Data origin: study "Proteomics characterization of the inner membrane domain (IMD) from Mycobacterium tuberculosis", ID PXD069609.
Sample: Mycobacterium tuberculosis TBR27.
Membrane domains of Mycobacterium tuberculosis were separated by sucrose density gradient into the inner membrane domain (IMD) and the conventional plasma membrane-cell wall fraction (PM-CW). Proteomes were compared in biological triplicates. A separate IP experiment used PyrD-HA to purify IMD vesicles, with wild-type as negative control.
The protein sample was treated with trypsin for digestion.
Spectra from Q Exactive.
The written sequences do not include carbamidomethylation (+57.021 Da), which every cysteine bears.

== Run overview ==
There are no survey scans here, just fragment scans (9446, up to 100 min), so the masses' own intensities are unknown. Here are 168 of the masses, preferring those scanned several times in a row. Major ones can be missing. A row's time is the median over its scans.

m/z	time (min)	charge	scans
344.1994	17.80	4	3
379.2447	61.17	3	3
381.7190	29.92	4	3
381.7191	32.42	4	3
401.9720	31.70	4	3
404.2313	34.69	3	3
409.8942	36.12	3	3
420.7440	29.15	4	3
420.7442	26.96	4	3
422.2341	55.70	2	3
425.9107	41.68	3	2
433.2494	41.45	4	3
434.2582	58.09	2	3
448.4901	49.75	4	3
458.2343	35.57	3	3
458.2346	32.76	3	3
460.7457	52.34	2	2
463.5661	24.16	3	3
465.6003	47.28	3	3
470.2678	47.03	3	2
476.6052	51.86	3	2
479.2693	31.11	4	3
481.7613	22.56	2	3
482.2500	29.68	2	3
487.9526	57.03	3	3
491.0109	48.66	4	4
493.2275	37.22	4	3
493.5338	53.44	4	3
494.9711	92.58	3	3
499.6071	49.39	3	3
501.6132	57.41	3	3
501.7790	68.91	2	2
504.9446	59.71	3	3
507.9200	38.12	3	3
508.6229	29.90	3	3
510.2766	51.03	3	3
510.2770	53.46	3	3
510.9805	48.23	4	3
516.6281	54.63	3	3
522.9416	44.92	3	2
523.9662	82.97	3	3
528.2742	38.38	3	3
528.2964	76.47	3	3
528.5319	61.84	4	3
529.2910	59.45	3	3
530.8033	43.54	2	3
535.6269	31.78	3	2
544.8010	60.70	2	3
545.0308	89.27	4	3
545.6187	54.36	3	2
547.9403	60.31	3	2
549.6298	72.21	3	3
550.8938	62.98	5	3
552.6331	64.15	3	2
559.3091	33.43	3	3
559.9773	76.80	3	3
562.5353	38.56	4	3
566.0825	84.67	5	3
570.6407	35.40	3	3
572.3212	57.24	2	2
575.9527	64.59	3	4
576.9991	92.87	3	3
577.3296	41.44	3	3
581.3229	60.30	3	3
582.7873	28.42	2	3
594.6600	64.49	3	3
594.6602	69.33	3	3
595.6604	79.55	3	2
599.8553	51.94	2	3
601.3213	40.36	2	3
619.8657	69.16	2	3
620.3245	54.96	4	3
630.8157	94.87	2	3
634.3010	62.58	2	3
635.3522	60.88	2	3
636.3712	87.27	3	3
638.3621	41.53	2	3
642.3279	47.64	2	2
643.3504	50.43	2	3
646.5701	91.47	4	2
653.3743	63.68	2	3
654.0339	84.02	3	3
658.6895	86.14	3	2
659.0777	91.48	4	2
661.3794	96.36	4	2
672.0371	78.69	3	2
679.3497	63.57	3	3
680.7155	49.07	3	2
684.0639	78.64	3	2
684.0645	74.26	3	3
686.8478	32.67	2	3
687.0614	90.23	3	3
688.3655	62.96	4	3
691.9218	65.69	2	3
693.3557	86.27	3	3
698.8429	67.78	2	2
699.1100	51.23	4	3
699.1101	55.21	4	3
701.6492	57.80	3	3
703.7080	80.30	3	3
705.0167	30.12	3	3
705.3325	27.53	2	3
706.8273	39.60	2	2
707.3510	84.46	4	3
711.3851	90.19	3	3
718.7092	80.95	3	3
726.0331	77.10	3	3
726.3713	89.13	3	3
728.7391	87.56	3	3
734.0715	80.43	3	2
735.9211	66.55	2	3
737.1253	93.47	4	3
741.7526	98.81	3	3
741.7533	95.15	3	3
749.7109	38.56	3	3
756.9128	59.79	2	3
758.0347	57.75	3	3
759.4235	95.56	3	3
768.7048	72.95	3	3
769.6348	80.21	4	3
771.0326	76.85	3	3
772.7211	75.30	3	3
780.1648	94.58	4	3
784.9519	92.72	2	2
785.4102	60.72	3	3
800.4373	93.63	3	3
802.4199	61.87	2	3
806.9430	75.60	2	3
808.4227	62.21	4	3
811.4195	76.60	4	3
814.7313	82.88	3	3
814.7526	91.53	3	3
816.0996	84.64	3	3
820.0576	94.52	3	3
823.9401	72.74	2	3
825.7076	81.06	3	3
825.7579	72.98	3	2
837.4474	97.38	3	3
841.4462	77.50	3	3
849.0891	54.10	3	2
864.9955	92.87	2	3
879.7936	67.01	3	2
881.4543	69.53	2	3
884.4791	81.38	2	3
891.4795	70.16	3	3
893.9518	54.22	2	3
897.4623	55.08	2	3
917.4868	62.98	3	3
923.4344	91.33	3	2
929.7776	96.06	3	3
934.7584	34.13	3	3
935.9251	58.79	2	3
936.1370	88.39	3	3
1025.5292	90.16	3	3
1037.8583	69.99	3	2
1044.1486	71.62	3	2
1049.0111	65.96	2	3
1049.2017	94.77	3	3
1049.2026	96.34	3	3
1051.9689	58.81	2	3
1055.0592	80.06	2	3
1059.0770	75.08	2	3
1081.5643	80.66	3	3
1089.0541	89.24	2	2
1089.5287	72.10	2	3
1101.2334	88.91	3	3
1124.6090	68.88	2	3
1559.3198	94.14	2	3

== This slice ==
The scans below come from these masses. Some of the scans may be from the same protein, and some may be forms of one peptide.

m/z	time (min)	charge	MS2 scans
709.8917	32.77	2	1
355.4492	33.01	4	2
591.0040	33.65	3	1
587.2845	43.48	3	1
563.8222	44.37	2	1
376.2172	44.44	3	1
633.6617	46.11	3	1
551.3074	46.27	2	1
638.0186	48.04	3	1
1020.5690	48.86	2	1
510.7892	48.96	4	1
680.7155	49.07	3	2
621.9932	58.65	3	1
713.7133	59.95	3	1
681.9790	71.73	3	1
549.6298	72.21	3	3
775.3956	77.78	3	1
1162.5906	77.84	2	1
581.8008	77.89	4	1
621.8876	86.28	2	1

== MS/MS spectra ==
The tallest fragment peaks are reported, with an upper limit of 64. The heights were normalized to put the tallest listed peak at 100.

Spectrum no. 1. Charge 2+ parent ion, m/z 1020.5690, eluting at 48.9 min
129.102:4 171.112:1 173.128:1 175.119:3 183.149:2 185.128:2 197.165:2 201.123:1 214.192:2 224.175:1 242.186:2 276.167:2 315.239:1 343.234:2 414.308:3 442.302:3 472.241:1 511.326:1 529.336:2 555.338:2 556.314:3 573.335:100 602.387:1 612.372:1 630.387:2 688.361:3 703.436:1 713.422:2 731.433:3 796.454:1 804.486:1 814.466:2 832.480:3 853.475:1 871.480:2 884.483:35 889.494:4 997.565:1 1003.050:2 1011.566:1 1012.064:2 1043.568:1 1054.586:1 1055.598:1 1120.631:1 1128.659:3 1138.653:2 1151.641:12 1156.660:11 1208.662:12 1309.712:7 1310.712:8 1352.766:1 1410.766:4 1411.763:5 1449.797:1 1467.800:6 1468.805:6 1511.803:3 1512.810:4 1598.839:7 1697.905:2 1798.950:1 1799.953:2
Fragment matches:
* 175.12 = y1
* 276.17 = y2
* 573.34 = y5
* 688.36 = y6
* 884.48 = y8
* 997.57 = y9
* 1054.59 = y10
* 1151.64 = y11
* 1208.66 = y12
* 1309.71 = y13
* 1410.77 = y14
* 1511.80 = y15
* 1598.84 = y16
* 1697.91 = y17
* 1798.95 = y18
* 242.19 = b2
* 343.23 = b3
* 442.30 = b4
* 529.34 = b5
* 630.39 = b6
* 731.43 = b7
* 832.48 = b8
* 889.49 = b9
* 1043.57 = b11
* 1156.66 = b12
* 1352.77 = b14
* 1467.80 = b15
* 556.31 = y5-NH3
* 224.18 = b2-H2O
* 511.33 = b5-H2O
* 612.37 = b6-H2O
* 713.42 = b7-H2O
* 814.47 = b8-H2O
* 871.48 = b9-H2O
* 1138.65 = b12-H2O
* 1449.80 = b15-H2O
* 214.19 = a2
* 315.24 = a3
* 414.31 = a4
* 602.39 = a6
* 703.44 = a7
* 804.49 = a8
* 1128.66 = a12
* 1011.57 = prec-H2O²⁺
* 1012.06 = prec-NH3²⁺
* 171.11 = int(GI)
* 173.13 = int(TV-CO)
* 201.12 = int(TV)
* 1055.60 = y10 iso1
* 1310.71 = y13 iso1
* 1411.76 = y14 iso1
* 1468.81 = b15 iso1
* 1512.81 = y15 iso1
* 1799.95 = y18 iso1
Candidate: KITVSTTTGPGIPVDPSITR
Conf.: 99%

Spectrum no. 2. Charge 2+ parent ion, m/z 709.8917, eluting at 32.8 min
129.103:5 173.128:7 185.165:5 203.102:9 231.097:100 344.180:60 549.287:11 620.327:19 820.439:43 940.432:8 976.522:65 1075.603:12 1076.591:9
Fragment matches:
* 549.29 = y5
* 620.33 = y6
* 820.44 = y8
* 976.52 = y10
* 1075.60 = y11
* 231.10 = b2
* 344.18 = b3
* 129.10 = y1-H2O
* 203.10 = a2
* 1076.59 = y11 iso1
Candidate: TELVGVTVAGHAHK
Conf.: 90%

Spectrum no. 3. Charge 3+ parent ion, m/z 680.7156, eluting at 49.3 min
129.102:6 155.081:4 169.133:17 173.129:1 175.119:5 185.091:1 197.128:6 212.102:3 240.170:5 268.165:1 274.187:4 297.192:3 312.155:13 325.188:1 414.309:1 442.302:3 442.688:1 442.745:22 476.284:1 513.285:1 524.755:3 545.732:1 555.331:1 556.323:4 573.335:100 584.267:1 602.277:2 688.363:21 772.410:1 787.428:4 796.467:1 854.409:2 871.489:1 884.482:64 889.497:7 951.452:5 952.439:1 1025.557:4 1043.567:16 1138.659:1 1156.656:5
The same neutral mass as scan 1, in a different charge state and at about the same time. Recurring here: that scan's b4, b9, b11, b12, y1, y5, y6 and y8.
Fragment matches:
* 175.12 = y1
* 476.28 = y4
* 573.34 = y5
* 688.36 = y6
* 787.43 = y7
* 884.48 = y8
* 442.75 = y8²⁺
* 442.30 = b4
* 889.50 = b9
* 1043.57 = b11
* 1156.66 = b12
* 871.49 = b9-H2O
* 1025.56 = b11-H2O
* 513.29 = b11-H2O²⁺
* 414.31 = a4
* 155.08 = int(GP)
* 169.13 = int(PV-CO)
* 185.09 = int(PS)
* 197.13 = int(PV)
* 212.10 = int(GPG)
* 268.17 = int(PGI)
* 312.16 = int(PVD)
* 325.19 = int(GPGI)
Candidate: KITVSTTTGPGIPVDPSITR
Conf.: 90%

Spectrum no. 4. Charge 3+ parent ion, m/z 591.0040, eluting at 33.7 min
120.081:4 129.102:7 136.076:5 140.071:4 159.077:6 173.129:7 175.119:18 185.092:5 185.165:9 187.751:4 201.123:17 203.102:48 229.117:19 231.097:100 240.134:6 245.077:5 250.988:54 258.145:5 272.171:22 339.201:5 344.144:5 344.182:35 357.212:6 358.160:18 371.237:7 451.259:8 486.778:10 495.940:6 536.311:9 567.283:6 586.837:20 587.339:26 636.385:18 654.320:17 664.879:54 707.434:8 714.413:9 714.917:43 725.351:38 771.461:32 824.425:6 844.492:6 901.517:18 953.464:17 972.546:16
Against scan 2, this peptide measures about 352.22 Da heavier. Recurring here: scan 2's b2 and b3. Shifted by that mass: scan 2's y5 to 901.52 (y8 here), y6 to 972.55 (y9 here).
Fragment matches:
* 175.12 = y1
* 272.17 = y2
* 371.24 = y3
* 636.39 = y5
* 707.43 = y6
* 844.49 = y7
* 901.52 = y8
* 451.26 = y8²⁺
* 972.55 = y9
* 486.78 = y9²⁺
* 536.31 = y10²⁺
* 586.84 = y11²⁺
* 664.88 = y13²⁺
* 714.41 = y14²⁺
* 231.10 = b2
* 344.18 = b3
* 203.10 = a2
* 173.13 = int(VT-CO)
* 201.12 = int(VT)
* 240.13 = int(GVT-H2O)
* 258.15 = int(GVT)
* 357.21 = int(VGVT)
* 587.34 = y11²⁺ iso1
Candidate: TELVGVTVAGHAHKVPR
Conf.: 99%

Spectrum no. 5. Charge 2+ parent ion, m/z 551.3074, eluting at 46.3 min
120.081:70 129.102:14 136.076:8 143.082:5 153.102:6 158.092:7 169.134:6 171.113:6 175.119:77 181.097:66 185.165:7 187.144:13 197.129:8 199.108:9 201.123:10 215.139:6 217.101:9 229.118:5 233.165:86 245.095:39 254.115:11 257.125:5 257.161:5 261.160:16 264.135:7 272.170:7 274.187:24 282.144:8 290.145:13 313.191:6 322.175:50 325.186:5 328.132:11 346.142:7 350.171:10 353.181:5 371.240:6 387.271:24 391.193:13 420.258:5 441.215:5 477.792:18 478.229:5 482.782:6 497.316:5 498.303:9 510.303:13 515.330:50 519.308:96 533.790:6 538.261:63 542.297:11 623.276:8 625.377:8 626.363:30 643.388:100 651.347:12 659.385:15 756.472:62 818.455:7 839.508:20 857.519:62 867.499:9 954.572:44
Fragment matches:
* 175.12 = y1
* 274.19 = y2
* 387.27 = y3
* 515.33 = y4
* 643.39 = y5
* 756.47 = y6
* 857.52 = y7
* 954.57 = y8
* 477.79 = y8²⁺
* 245.10 = b2
* 346.14 = b3
* 158.09 = y1-NH3
* 257.16 = y2-NH3
* 497.32 = y4-H2O
* 498.30 = y4-NH3
* 626.36 = y5-NH3
* 839.51 = y7-H2O
* 420.26 = y7-H2O²⁺
* 181.10 = b2-CH4SO
* 282.14 = b3-CH4SO
* 328.13 = b3-H2O
* 441.22 = b4-H2O
* 651.35 = b6-CH4SO
* 217.10 = a2
* 519.31 = prec-CH4SO²⁺
* 542.30 = prec-H2O²⁺
* 171.11 = int(PT-CO)
* 187.14 = int(TI-CO)
* 197.13 = int(TI-H2O)
* 199.11 = int(PT)
* 215.14 = int(TI)
* 257.13 = int(QQ)
Candidate: M[+15.9949]PTIQQLVR
Conf.: 99%

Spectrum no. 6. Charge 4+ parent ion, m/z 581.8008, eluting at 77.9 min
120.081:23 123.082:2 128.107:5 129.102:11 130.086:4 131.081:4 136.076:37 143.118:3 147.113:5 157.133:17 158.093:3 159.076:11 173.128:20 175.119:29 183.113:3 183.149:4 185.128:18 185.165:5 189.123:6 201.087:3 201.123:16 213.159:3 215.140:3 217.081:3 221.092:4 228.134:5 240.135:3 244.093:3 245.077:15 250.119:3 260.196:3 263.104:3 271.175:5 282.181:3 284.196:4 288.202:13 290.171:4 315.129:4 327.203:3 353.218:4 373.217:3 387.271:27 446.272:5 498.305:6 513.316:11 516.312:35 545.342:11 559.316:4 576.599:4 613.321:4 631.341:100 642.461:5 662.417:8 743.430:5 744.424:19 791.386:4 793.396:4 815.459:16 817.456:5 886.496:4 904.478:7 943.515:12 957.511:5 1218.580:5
Fragment matches:
* 175.12 = y1
* 288.20 = y2
* 387.27 = y3
* 516.31 = y4
* 631.34 = y5
* 744.42 = y6
* 815.46 = y7
* 886.50 = y8
* 943.52 = y9
* 159.08 = b2
* 791.39 = b7
* 904.48 = b8
* 1218.58 = b11
* 158.09 = y1-NH3
* 271.18 = y2-NH3
* 498.31 = y4-H2O
* 613.32 = y5-H2O
* 957.51 = b9-H2O
* 131.08 = a2
* 157.13 = int(LA-CO)
* 185.13 = int(LA)
* 185.17 = int(VL-CO)
* 201.09 = int(AE)
* 213.16 = int(VL)
* 217.08 = int(DE-CO)
* 221.09 = int(YG)
* 244.09 = int(EN)
* 245.08 = int(DE)
* 263.10 = int(FD)
* 315.13 = int(AEN)
* 120.08 = immonium F
* 136.08 = immonium Y
Candidate: ASFDEKLLAENYGAAIDEVLR
Conf.: 99%

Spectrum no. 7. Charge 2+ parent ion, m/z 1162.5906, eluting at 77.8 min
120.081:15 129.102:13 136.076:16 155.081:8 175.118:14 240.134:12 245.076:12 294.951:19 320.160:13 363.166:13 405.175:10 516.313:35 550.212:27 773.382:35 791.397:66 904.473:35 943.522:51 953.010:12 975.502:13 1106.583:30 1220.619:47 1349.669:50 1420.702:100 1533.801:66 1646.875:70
The same neutral mass as scan 6, in a different charge state and at about the same time. Shared peaks include scan 6's b7, b8, y1, y4 and y9.
Fragment matches:
* 175.12 = y1
* 516.31 = y4
* 943.52 = y9
* 1106.58 = y10
* 1220.62 = y11
* 1349.67 = y12
* 1420.70 = y13
* 1533.80 = y14
* 1646.88 = y15
* 550.21 = b5
* 791.40 = b7
* 904.47 = b8
* 975.50 = b9
* 773.38 = b7-H2O
* 245.08 = int(DE)
* 363.17 = int(YGAA)
* 120.08 = immonium F
* 136.08 = immonium Y
Candidate: ASFDEKLLAENYGAAIDEVLR
Conf.: 99%

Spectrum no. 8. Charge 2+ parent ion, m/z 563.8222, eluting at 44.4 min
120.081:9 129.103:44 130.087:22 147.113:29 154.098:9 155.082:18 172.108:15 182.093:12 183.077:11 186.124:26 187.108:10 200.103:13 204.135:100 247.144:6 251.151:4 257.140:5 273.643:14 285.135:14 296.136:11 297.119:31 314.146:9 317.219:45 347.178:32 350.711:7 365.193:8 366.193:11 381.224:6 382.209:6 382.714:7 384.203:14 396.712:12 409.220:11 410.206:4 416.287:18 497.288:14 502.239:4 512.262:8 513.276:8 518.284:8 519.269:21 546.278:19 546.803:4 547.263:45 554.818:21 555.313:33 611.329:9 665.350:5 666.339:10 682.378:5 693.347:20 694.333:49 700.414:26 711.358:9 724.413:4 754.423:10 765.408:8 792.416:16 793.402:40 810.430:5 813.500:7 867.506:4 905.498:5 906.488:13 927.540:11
Fragment matches:
* 147.11 = y1
* 204.14 = y2
* 317.22 = y3
* 416.29 = y4
* 700.41 = y6
* 350.71 = y6²⁺
* 813.50 = y7
* 927.54 = y8
* 200.10 = b2
* 314.15 = b3
* 711.36 = b6
* 810.43 = b7
* 129.10 = y1-H2O
* 130.09 = y1-NH3
* 186.12 = y2-H2O
* 187.11 = y2-NH3
* 182.09 = b2-H2O
* 183.08 = b2-NH3
* 296.14 = b3-H2O
* 297.12 = b3-NH3
* 409.22 = b4-H2O
* 410.21 = b4-NH3
* 546.28 = b5-H2O
* 547.26 = b5-NH3
* 273.64 = b5-H2O²⁺
* 693.35 = b6-H2O
* 694.33 = b6-NH3
* 347.18 = b6-H2O²⁺
* 792.42 = b7-H2O
* 793.40 = b7-NH3
* 396.71 = b7-H2O²⁺
* 905.50 = b8-H2O
* 906.49 = b8-NH3
* 172.11 = a2
* 554.82 = prec-H2O²⁺
* 555.31 = prec-NH3²⁺
* 247.14 = int(FV)
* 251.15 = int(LH)
* 257.14 = int(HF-CO)
* 285.14 = int(HF)
* 365.19 = int(NLH)
* 384.20 = int(HFV)
* 497.29 = int(LHFV)
* 512.26 = int(NLHF)
* 120.08 = immonium F
Candidate: QANLHFVIGK
Conf.: 99%

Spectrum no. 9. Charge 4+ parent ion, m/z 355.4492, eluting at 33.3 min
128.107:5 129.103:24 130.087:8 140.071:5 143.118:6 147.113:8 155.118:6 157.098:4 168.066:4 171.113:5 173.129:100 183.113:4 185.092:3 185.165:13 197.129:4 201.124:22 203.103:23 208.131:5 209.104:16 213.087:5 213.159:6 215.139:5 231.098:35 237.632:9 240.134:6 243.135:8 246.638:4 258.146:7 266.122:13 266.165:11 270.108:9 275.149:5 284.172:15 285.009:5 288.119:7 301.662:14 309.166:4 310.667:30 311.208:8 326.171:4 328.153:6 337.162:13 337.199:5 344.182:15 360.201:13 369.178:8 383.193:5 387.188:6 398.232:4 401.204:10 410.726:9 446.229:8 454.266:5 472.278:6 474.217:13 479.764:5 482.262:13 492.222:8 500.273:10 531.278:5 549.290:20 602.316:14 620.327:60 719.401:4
The same neutral mass as scan 2, in a different charge state. Recurring here: that scan's b2, b3, y5 and y6.
Fragment matches:
* 147.11 = y1
* 284.17 = y2
* 246.64 = y4²⁺
* 549.29 = y5
* 275.15 = y5²⁺
* 620.33 = y6
* 310.67 = y6²⁺
* 719.40 = y7
* 360.20 = y7²⁺
* 410.73 = y8²⁺
* 231.10 = b2
* 344.18 = b3
* 500.27 = b5
* 129.10 = y1-H2O
* 130.09 = y1-NH3
* 266.17 = y2-H2O
* 337.20 = y3-H2O
* 479.76 = y10-H2O²⁺
* 213.09 = b2-H2O
* 482.26 = b5-H2O
* 203.10 = a2
* 472.28 = a5
* 240.13 = int(GVT-H2O)
* 258.15 = int(GVT)
* 266.12 = int(AGH)
* 337.16 = int(AGHA)
Candidate: TELVGVTVAGHAHK
Conf.: 99%

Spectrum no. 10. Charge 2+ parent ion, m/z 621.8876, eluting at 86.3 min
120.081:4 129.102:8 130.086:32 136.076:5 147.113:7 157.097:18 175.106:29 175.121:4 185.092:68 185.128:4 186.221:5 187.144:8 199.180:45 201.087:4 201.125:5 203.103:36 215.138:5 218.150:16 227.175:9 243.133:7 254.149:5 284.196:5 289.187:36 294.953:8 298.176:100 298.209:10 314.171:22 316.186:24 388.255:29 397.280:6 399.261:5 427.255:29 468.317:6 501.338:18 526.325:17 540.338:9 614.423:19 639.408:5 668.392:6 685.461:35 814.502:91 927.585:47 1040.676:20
Fragment matches:
* 147.11 = y1
* 218.15 = y2
* 289.19 = y3
* 388.26 = y4
* 501.34 = y5
* 614.42 = y6
* 685.46 = y7
* 814.50 = y8
* 927.59 = y9
* 1040.68 = y10
* 203.10 = b2
* 316.19 = b3
* 129.10 = y1-H2O
* 130.09 = y1-NH3
* 201.13 = y2-NH3
* 185.09 = b2-H2O
* 298.18 = b3-H2O
* 175.11 = a2
* 185.13 = int(AL)
* 187.14 = int(TL-CO)
* 199.18 = int(LI-CO)
* 201.09 = int(EA)
* 215.14 = int(TL)
* 227.18 = int(LI)
* 243.13 = int(IE)
* 284.20 = int(LVA)
* 298.21 = int(ALL)
* 314.17 = int(IEA)
* 397.28 = int(ALLV)
* 427.26 = int(LIEA)
Candidate: TTLIEALLVAAK
Conf.: 99%

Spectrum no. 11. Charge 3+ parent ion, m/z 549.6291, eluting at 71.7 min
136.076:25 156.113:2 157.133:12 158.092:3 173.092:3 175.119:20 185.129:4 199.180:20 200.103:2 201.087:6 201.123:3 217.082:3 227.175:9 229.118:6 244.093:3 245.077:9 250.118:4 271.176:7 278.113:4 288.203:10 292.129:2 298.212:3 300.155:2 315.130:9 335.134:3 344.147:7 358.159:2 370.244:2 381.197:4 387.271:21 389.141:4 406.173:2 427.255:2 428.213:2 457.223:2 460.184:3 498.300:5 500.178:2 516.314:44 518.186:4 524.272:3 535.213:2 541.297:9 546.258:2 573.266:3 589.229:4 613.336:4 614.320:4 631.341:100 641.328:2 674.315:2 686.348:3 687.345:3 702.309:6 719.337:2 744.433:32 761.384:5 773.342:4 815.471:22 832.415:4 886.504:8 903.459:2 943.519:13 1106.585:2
Relative to scan 7, this peptide measures about 677.30 Da lighter. Shared peaks include scan 7's y1, y4, y9 and y10. Moved by the same mass: scan 7's b8 to 227.18 (b2 here).
Fragment matches:
* 175.12 = y1
* 288.20 = y2
* 387.27 = y3
* 516.31 = y4
* 631.34 = y5
* 744.43 = y6
* 815.47 = y7
* 886.50 = y8
* 943.52 = y9
* 1106.59 = y10
* 227.18 = b2
* 298.21 = b3
* 427.26 = b4
* 541.30 = b5
* 761.38 = b7
* 832.42 = b8
* 903.46 = b9
* 158.09 = y1-NH3
* 271.18 = y2-NH3
* 370.24 = y3-NH3
* 498.30 = y4-H2O
* 613.34 = y5-H2O
* 614.32 = y5-NH3
* 524.27 = b5-NH3
* 686.35 = b6-H2O
* 199.18 = a2
* 157.13 = int(LA-CO)
* 173.09 = int(AE-CO)
* 185.13 = int(LA)
* 200.10 = int(GAA)
* 201.09 = int(AE)
* 201.12 = int(ID-CO)
* 217.08 = int(DE-CO)
* 229.12 = int(ID)
* 244.09 = int(EN)
* 245.08 = int(DE)
* 250.12 = int(NY-CO)
* 278.11 = int(NY)
* 292.13 = int(YGA)
* 300.16 = int(AID)
* 315.13 = int(AEN)
* 335.13 = int(NYG)
* 344.15 = int(DEV)
* 358.16 = int(IDE)
* 406.17 = int(NYGA)
* 428.21 = int(LAEN)
* 457.22 = int(IDEV)
* 136.08 = immonium Y
Candidate: LLAENYGAAIDEVLR
Conf.: 99%

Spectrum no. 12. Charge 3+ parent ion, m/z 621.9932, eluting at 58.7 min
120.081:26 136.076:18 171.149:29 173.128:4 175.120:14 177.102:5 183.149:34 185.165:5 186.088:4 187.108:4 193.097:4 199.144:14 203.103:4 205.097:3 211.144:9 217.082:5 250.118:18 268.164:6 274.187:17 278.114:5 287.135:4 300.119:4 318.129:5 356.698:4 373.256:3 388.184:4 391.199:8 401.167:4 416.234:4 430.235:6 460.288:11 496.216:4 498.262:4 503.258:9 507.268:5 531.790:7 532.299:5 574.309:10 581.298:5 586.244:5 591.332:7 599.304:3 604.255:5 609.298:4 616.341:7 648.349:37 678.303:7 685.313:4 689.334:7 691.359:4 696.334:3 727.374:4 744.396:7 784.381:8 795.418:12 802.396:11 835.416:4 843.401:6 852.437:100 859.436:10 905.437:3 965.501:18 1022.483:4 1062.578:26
Fragment matches:
* 175.12 = y1
* 274.19 = y2
* 373.26 = y3
* 460.29 = y4
* 591.33 = y5
* 648.35 = y6
* 795.42 = y7
* 852.44 = y8
* 1062.58 = y10
* 531.79 = y10²⁺
* 199.14 = b2
* 802.40 = b8
* 835.42 = y8-NH3
* 268.16 = b3-H2O
* 498.26 = b5-H2O
* 599.30 = b6-H2O
* 784.38 = b8-H2O
* 171.15 = a2
* 177.10 = int(GF-CO)
* 183.15 = int(PI-CO)
* 186.09 = int(GQ)
* 187.11 = int(VS)
* 203.10 = int(TT)
* 205.10 = int(GF)
* 211.14 = int(PI)
* 217.08 = int(SE)
* 287.14 = int(TGQ)
* 300.12 = int(SET-H2O)
* 318.13 = int(SET)
* 388.18 = int(TTGQ)
* 120.08 = immonium F
* 532.30 = y10²⁺ iso1
Candidate: VVSETTGQPIGFGMSVVR
Conf.: 99%

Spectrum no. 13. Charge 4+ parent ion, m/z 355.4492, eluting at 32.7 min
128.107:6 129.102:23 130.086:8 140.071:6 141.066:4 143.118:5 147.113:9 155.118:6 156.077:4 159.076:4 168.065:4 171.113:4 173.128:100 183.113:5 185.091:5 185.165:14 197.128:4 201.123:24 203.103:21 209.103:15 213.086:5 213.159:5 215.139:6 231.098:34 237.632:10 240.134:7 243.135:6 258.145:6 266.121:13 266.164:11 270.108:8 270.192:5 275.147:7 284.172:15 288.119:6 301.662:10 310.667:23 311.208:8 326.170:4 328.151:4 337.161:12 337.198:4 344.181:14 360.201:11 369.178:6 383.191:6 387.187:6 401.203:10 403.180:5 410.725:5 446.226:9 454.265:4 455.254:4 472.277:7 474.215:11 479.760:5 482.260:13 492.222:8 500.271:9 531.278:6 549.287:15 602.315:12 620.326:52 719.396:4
Same precursor as scan 9. Shared peaks include scan 9's y2, y5, y5²⁺, y6, y6²⁺, y7, y7²⁺ and y8²⁺.
Fragment matches:
* 147.11 = y1
* 284.17 = y2
* 549.29 = y5
* 275.15 = y5²⁺
* 620.33 = y6
* 310.67 = y6²⁺
* 719.40 = y7
* 360.20 = y7²⁺
* 410.73 = y8²⁺
* 231.10 = b2
* 344.18 = b3
* 500.27 = b5
* 129.10 = y1-H2O
* 130.09 = y1-NH3
* 266.16 = y2-H2O
* 337.20 = y3-H2O
* 479.76 = y10-H2O²⁺
* 213.09 = b2-H2O
* 482.26 = b5-H2O
* 203.10 = a2
* 472.28 = a5
* 240.13 = int(GVT-H2O)
* 258.15 = int(GVT)
* 266.12 = int(AGH)
* 337.16 = int(AGHA)
* 403.18 = int(GHAH)
Candidate: TELVGVTVAGHAHK
Conf.: 99%

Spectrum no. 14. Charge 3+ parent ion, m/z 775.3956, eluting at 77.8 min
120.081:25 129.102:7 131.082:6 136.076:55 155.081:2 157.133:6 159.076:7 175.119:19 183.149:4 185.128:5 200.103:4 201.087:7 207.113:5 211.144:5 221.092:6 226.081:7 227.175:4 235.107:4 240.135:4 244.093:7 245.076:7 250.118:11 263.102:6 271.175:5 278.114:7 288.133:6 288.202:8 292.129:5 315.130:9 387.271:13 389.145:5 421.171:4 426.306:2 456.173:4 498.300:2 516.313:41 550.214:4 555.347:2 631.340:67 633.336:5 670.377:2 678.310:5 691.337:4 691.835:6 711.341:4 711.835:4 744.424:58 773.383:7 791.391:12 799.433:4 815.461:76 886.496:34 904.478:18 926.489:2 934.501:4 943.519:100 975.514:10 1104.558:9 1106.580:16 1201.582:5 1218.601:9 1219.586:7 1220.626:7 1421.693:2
The same neutral mass as scan 7, in a different charge state and at about the same time. Shared peaks include that scan's b7, b8, b9, y1, y4, y9, y10 and y11.
Fragment matches:
* 175.12 = y1
* 288.20 = y2
* 387.27 = y3
* 516.31 = y4
* 631.34 = y5
* 744.42 = y6
* 815.46 = y7
* 886.50 = y8
* 943.52 = y9
* 1106.58 = y10
* 1220.63 = y11
* 159.08 = b2
* 421.17 = b4
* 550.21 = b5
* 678.31 = b6
* 791.39 = b7
* 904.48 = b8
* 975.51 = b9
* 1104.56 = b10
* 1218.60 = b11
* 691.34 = b12²⁺
* 271.18 = y2-NH3
* 498.30 = y4-H2O
* 926.49 = y9-NH3
* 288.13 = b3-H2O
* 773.38 = b7-H2O
* 1201.58 = b11-NH3
* 131.08 = a2
* 157.13 = int(LA-CO)
* 185.13 = int(LA)
* 200.10 = int(GAA)
* 201.09 = int(AE)
* 207.11 = int(SF-CO)
* 221.09 = int(YG)
* 226.08 = int(EN-H2O)
* 227.18 = int(LL)
* 235.11 = int(SF)
* 244.09 = int(EN)
* 245.08 = int(DE)
* 250.12 = int(NY-CO)
* 263.10 = int(FD)
* 278.11 = int(NY)
* 292.13 = int(YGA)
* 315.13 = int(AEN)
* 426.31 = int(KLLA)
* 120.08 = immonium F
* 136.08 = immonium Y
* 691.84 = b12²⁺ iso1
* 1219.59 = b11 iso1
Candidate: ASFDEKLLAENYGAAIDEVLR
Conf.: 99%

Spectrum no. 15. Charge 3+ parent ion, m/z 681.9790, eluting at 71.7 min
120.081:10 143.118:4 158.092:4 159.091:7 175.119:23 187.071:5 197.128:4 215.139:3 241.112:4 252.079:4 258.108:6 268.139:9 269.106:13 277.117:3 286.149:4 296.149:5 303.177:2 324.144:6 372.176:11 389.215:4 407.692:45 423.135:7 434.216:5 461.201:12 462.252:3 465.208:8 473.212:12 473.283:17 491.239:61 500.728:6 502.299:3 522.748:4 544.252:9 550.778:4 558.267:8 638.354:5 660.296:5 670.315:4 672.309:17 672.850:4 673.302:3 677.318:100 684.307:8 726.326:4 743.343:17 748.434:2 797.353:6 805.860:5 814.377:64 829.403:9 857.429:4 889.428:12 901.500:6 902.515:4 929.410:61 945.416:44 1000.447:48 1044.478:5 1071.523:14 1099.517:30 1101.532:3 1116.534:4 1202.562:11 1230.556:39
Fragment matches:
* 175.12 = y1
* 303.18 = y2
* 434.22 = y3
* 491.24 = y4
* 677.32 = y5
* 945.42 = y7
* 473.21 = y7²⁺
* 1044.48 = y8
* 522.75 = y8²⁺
* 558.27 = y9²⁺
* 268.14 = b2
* 544.25 = b4
* 672.31 = b5
* 743.34 = b6
* 372.18 = b6²⁺
* 814.38 = b7
* 407.69 = b7²⁺
* 929.41 = b8
* 465.21 = b8²⁺
* 1000.45 = b9
* 500.73 = b9²⁺
* 1099.52 = b10
* 1230.56 = b11
* 684.31 = b12²⁺
* 805.86 = b14²⁺
* 158.09 = y1-NH3
* 286.15 = y2-NH3
* 660.30 = y5-NH3
* 726.33 = b6-NH3
* 797.35 = b7-NH3
* 1071.52 = a10
* 1202.56 = a11
* 187.07 = int(AD)
* 241.11 = int(MH-CO)
* 258.11 = int(EQ)
* 269.11 = int(MH)
* 277.12 = int(FE)
* 296.15 = int(HW-CO)
* 324.14 = int(HW)
* 120.08 = immonium F
* 159.09 = immonium W
* 673.30 = b5 iso1
Candidate: [-17.0265]-QRFEQAADAVMHWGMQR
Conf.: 99%

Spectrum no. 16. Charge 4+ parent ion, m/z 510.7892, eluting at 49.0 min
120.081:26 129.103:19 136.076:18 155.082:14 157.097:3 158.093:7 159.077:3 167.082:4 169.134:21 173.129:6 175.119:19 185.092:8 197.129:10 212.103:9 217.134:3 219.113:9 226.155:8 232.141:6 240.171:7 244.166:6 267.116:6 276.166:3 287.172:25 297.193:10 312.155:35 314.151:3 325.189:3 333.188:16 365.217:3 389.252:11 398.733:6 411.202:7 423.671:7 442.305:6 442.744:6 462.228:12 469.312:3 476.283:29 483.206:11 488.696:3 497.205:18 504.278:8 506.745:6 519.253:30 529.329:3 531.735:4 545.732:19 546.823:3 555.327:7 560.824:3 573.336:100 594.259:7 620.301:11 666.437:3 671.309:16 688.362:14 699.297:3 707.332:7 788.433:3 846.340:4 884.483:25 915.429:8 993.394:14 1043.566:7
The same neutral mass as scan 3, at another charge and at about the same time. The peaks in common include scan 3's b4, b11, y1, y4, y5, y6, y8 and y8²⁺.
Fragment matches:
* 175.12 = y1
* 276.17 = y2
* 389.25 = y3
* 476.28 = y4
* 573.34 = y5
* 287.17 = y5²⁺
* 688.36 = y6
* 884.48 = y8
* 442.74 = y8²⁺
* 442.31 = b4
* 529.33 = b5
* 1043.57 = b11
* 158.09 = y1-NH3
* 555.33 = y5-H2O
* 212.10 = int(GPG)
* 312.16 = int(PVD)
* 325.19 = int(GPGI)
* 365.22 = int(PGIP)
Candidate: KITVSTTTGPGIPVDPSITR
Conf.: 99%
Likely interfering peptide: YMHHYNFPPFSTGETGR (4+, m/z 510.98): y2 232.14, y3 333.19, y4 462.23, y5 519.25, y6 620.30, y7 707.33, b6 846.34, b7 993.39

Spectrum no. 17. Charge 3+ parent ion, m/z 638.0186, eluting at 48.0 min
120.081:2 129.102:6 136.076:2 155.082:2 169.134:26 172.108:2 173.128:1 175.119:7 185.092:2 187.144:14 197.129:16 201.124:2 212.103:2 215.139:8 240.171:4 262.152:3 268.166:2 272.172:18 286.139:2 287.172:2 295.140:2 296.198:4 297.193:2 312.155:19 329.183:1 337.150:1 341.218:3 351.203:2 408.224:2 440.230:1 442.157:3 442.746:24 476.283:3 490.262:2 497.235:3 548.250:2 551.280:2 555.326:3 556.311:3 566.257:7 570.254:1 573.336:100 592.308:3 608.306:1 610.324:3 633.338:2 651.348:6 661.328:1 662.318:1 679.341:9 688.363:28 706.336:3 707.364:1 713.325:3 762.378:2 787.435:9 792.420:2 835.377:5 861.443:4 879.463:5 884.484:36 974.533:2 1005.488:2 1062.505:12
Against scan 1, the neutral mass is about 128.09 Da lighter. Recurring here: scan 1's y1, y5, y6 and y8. Shifted by that mass: that scan's b3 to 215.14 (b2 here).
Fragment matches:
* 175.12 = y1
* 476.28 = y4
* 573.34 = y5
* 287.17 = y5²⁺
* 688.36 = y6
* 787.44 = y7
* 884.48 = y8
* 442.75 = y8²⁺
* 215.14 = b2
* 555.33 = y5-H2O
* 556.31 = y5-NH3
* 197.13 = b2-H2O
* 296.20 = b3-H2O
* 187.14 = a2
* 155.08 = int(GP)
* 173.13 = int(TV-CO)
* 185.09 = int(PS)
* 201.12 = int(TV)
* 212.10 = int(GPG)
* 268.17 = int(PGI)
* 312.16 = int(PVD)
Candidate: ITVSTTTGPGIPVDPSITR
Conf.: 90%

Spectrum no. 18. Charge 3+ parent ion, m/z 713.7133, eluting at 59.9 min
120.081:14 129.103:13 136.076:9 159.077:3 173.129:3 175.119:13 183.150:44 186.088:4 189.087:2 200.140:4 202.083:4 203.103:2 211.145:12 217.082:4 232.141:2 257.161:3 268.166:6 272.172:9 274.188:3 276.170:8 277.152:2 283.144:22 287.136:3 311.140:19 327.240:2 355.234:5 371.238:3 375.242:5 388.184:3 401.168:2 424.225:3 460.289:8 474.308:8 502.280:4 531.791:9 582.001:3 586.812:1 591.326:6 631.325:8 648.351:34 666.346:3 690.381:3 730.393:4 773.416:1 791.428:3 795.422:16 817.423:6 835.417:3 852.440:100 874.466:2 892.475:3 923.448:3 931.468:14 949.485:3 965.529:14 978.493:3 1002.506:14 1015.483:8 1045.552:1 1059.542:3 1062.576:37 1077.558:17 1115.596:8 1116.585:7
Against scan 12, the neutral mass is about 275.16 Da heavier. Shared peaks include scan 12's y2, y4, y5, y6, y7, y8, y10 and y10²⁺. Shifted by that mass: scan 12's b2 to 474.31 (b4 here), b8 to 1077.56 (b10 here).
Fragment matches:
* 175.12 = y1
* 274.19 = y2
* 460.29 = y4
* 591.33 = y5
* 648.35 = y6
* 795.42 = y7
* 852.44 = y8
* 965.53 = y9
* 1062.58 = y10
* 531.79 = y10²⁺
* 276.17 = b2
* 375.24 = b3
* 474.31 = b4
* 690.38 = b6
* 791.43 = b7
* 892.48 = b8
* 949.49 = b9
* 1077.56 = b10
* 257.16 = y2-NH3
* 631.33 = y6-NH3
* 835.42 = y8-NH3
* 1045.55 = y10-NH3
* 586.81 = y11-H2O²⁺
* 666.35 = y13-NH3²⁺
* 272.17 = b5-H2O²⁺
* 773.42 = b7-H2O
* 874.47 = b8-H2O
* 1059.54 = b10-H2O
* 159.08 = int(TG)
* 183.15 = int(PI-CO)
* 186.09 = int(GQ)
* 189.09 = int(SE-CO)
* 203.10 = int(TT)
* 211.15 = int(PI)
* 217.08 = int(SE)
* 268.17 = int(PIG)
* 283.14 = int(GQP)
* 287.14 = int(TGQ)
* 327.24 = int(KVV)
* 388.18 = int(TTGQ)
* 120.08 = immonium F
Candidate: FKVVSETTGQPIGFGMSVVR
Conf.: 99%

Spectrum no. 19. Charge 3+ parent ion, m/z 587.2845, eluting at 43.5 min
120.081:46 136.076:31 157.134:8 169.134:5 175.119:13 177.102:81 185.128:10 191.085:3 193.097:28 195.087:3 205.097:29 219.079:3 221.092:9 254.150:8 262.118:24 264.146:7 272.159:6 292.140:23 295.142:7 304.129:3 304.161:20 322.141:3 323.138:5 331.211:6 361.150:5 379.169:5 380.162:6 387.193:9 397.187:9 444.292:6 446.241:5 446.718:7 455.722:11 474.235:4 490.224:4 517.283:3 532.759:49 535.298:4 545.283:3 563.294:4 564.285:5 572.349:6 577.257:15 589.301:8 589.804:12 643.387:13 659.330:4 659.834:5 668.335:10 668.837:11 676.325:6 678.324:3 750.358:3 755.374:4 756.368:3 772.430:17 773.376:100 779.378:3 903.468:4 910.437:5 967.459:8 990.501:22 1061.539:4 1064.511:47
Fragment matches:
* 175.12 = y1
* 304.16 = y2
* 490.22 = y4
* 577.26 = y5
* 676.33 = y6
* 773.38 = y7
* 387.19 = y7²⁺
* 910.44 = y8
* 455.72 = y8²⁺
* 967.46 = y9
* 1064.51 = y10
* 532.76 = y10²⁺
* 589.30 = y11²⁺
* 668.34 = y13²⁺
* 205.10 = b2
* 262.12 = b3
* 755.37 = y7-H2O
* 446.72 = y8-H2O²⁺
* 659.33 = y13-H2O²⁺
* 678.32 = b7-H2O
* 177.10 = a2
* 193.10 = int(GY-CO)
* 195.09 = int(GH)
* 221.09 = int(GY)
* 254.15 = int(GTL-H2O)
* 272.16 = int(GTL)
* 292.14 = int(PGH)
* 304.13 = int(YGT-H2O)
* 322.14 = int(YGT)
* 120.08 = immonium F
* 136.08 = immonium Y
* 589.80 = y11²⁺ iso1
* 659.83 = y13-H2O²⁺ iso1
* 668.84 = y13²⁺ iso1
* 756.37 = y7-H2O iso1
Candidate: GFGYGTLPGHPVSGEER
Conf.: 99%

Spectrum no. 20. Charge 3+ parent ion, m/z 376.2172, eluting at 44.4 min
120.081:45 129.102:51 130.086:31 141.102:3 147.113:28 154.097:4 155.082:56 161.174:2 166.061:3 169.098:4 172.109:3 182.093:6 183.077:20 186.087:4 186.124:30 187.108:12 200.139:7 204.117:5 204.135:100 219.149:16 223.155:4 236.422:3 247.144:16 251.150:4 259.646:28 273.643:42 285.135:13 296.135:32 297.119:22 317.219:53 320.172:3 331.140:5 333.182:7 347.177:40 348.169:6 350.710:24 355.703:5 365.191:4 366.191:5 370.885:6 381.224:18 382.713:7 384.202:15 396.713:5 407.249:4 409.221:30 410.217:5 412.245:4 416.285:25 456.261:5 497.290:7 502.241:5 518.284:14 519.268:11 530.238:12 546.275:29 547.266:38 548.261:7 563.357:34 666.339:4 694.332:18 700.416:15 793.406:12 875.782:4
Same neutral mass as scan 8, in a different charge state and at about the same time. Recurring here: scan 8's y1, y2, y3, y4, y6 and y6²⁺.
Fragment matches:
* 147.11 = y1
* 204.14 = y2
* 317.22 = y3
* 416.29 = y4
* 563.36 = y5
* 700.42 = y6
* 350.71 = y6²⁺
* 407.25 = y7²⁺
* 129.10 = y1-H2O
* 130.09 = y1-NH3
* 186.12 = y2-H2O
* 187.11 = y2-NH3
* 182.09 = b2-H2O
* 183.08 = b2-NH3
* 296.14 = b3-H2O
* 297.12 = b3-NH3
* 409.22 = b4-H2O
* 546.28 = b5-H2O
* 547.27 = b5-NH3
* 273.64 = b5-H2O²⁺
* 694.33 = b6-NH3
* 347.18 = b6-H2O²⁺
* 793.41 = b7-NH3
* 396.71 = b7-H2O²⁺
* 172.11 = a2
* 186.09 = int(AN)
* 219.15 = int(FV-CO)
* 223.16 = int(LH-CO)
* 247.14 = int(FV)
* 251.15 = int(LH)
* 285.14 = int(HF)
* 365.19 = int(NLH)
* 384.20 = int(HFV)
* 497.29 = int(LHFV)
* 120.08 = immonium F
* 548.26 = b5-NH3 iso1
Candidate: QANLHFVIGK
Conf.: 99%

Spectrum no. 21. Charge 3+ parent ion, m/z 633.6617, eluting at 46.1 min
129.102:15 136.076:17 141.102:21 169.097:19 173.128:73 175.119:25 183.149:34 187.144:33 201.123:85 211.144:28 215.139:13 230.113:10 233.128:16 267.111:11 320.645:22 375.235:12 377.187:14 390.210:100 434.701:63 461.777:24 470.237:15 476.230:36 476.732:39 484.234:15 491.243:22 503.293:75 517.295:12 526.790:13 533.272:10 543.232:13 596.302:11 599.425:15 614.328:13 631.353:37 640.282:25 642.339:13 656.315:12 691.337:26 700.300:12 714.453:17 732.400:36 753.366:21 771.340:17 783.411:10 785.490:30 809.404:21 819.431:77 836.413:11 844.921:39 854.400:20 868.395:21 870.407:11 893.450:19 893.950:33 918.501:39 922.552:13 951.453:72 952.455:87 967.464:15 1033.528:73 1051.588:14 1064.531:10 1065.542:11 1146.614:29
Fragment matches:
* 175.12 = y1
* 390.21 = y4
* 503.29 = y5
* 631.35 = y6
* 732.40 = y7
* 819.43 = y8
* 918.50 = y9
* 1033.53 = y10
* 1146.61 = y11
* 642.34 = y12²⁺
* 809.40 = y15²⁺
* 844.92 = y16²⁺
* 893.45 = y17²⁺
* 211.14 = b2
* 753.37 = b7
* 377.19 = b7²⁺
* 491.24 = b9²⁺
* 614.33 = y6-NH3
* 836.41 = y16-NH3²⁺
* 183.15 = a2
* 141.10 = int(PA-CO)
* 169.10 = int(PA)
* 230.11 = int(TQ)
* 640.28 = int(PAGYNH)
* 136.08 = immonium Y
* 893.95 = y17²⁺ iso1
Candidate: LPAGYNHLDVSTQIGTGR
Conf.: 99%

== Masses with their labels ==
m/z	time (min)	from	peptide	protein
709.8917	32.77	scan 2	TELVGVTVAGHAHK	rpmF
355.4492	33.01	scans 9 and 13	TELVGVTVAGHAHK	rpmF
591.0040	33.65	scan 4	TELVGVTVAGHAHKVPR	rpmF
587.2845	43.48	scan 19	GFGYGTLPGHPVSGEER	DUF1990 family protein (A0A045IHF3)
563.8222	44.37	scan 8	QANLHFVIGK	rplA
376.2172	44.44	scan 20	QANLHFVIGK	rplA
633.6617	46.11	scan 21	LPAGYNHLDVSTQIGTGR	DUF1990 family protein (A0A045IHF3)
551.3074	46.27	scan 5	M[+15.9949]PTIQQLVR	rpsL
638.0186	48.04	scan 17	ITVSTTTGPGIPVDPSITR	rplA
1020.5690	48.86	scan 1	KITVSTTTGPGIPVDPSITR	rplA
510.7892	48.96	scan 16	KITVSTTTGPGIPVDPSITR	rplA
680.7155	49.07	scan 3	KITVSTTTGPGIPVDPSITR	rplA
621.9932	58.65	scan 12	VVSETTGQPIGFGMSVVR	pra
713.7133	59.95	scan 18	FKVVSETTGQPIGFGMSVVR	pra
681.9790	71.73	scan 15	[-17.0265]-QRFEQAADAVMHWGMQR	DUF1990 family protein (A0A045IHF3)
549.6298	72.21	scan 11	LLAENYGAAIDEVLR	rplA
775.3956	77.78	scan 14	ASFDEKLLAENYGAAIDEVLR	rplA
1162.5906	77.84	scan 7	ASFDEKLLAENYGAAIDEVLR	rplA
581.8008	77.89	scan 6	ASFDEKLLAENYGAAIDEVLR	rplA
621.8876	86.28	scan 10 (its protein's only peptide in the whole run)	TTLIEALLVAAK	Rv0120c (or a close relative) (rests on one peptide)

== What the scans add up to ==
- Scans 1, 3, 6, 7, 8, 11, 14, 16, 17 and 20: 5 peptides of Large ribosomal subunit protein uL1 (rplA, P9WHC7). These scans cover residues 168-198 and 211-230 of its 235 residues.
- Scans 2, 4, 9 and 13: 2 peptides of Large ribosomal subunit protein bL32 (rpmF, P9WH99). These scans cover residues 25-41 of its 57 residues.
- Scans 12 and 18: 2 peptides of Proline-rich antigen homolog (pra, P9WIM7). These scans cover residues 182-201 of its 240 residues.
- Scans 15, 19 and 21: 3 peptides of DUF1990 family protein (A4S10_02742, A0A045IHF3). These scans cover residues 24-58 and 101-117 of its 166 residues.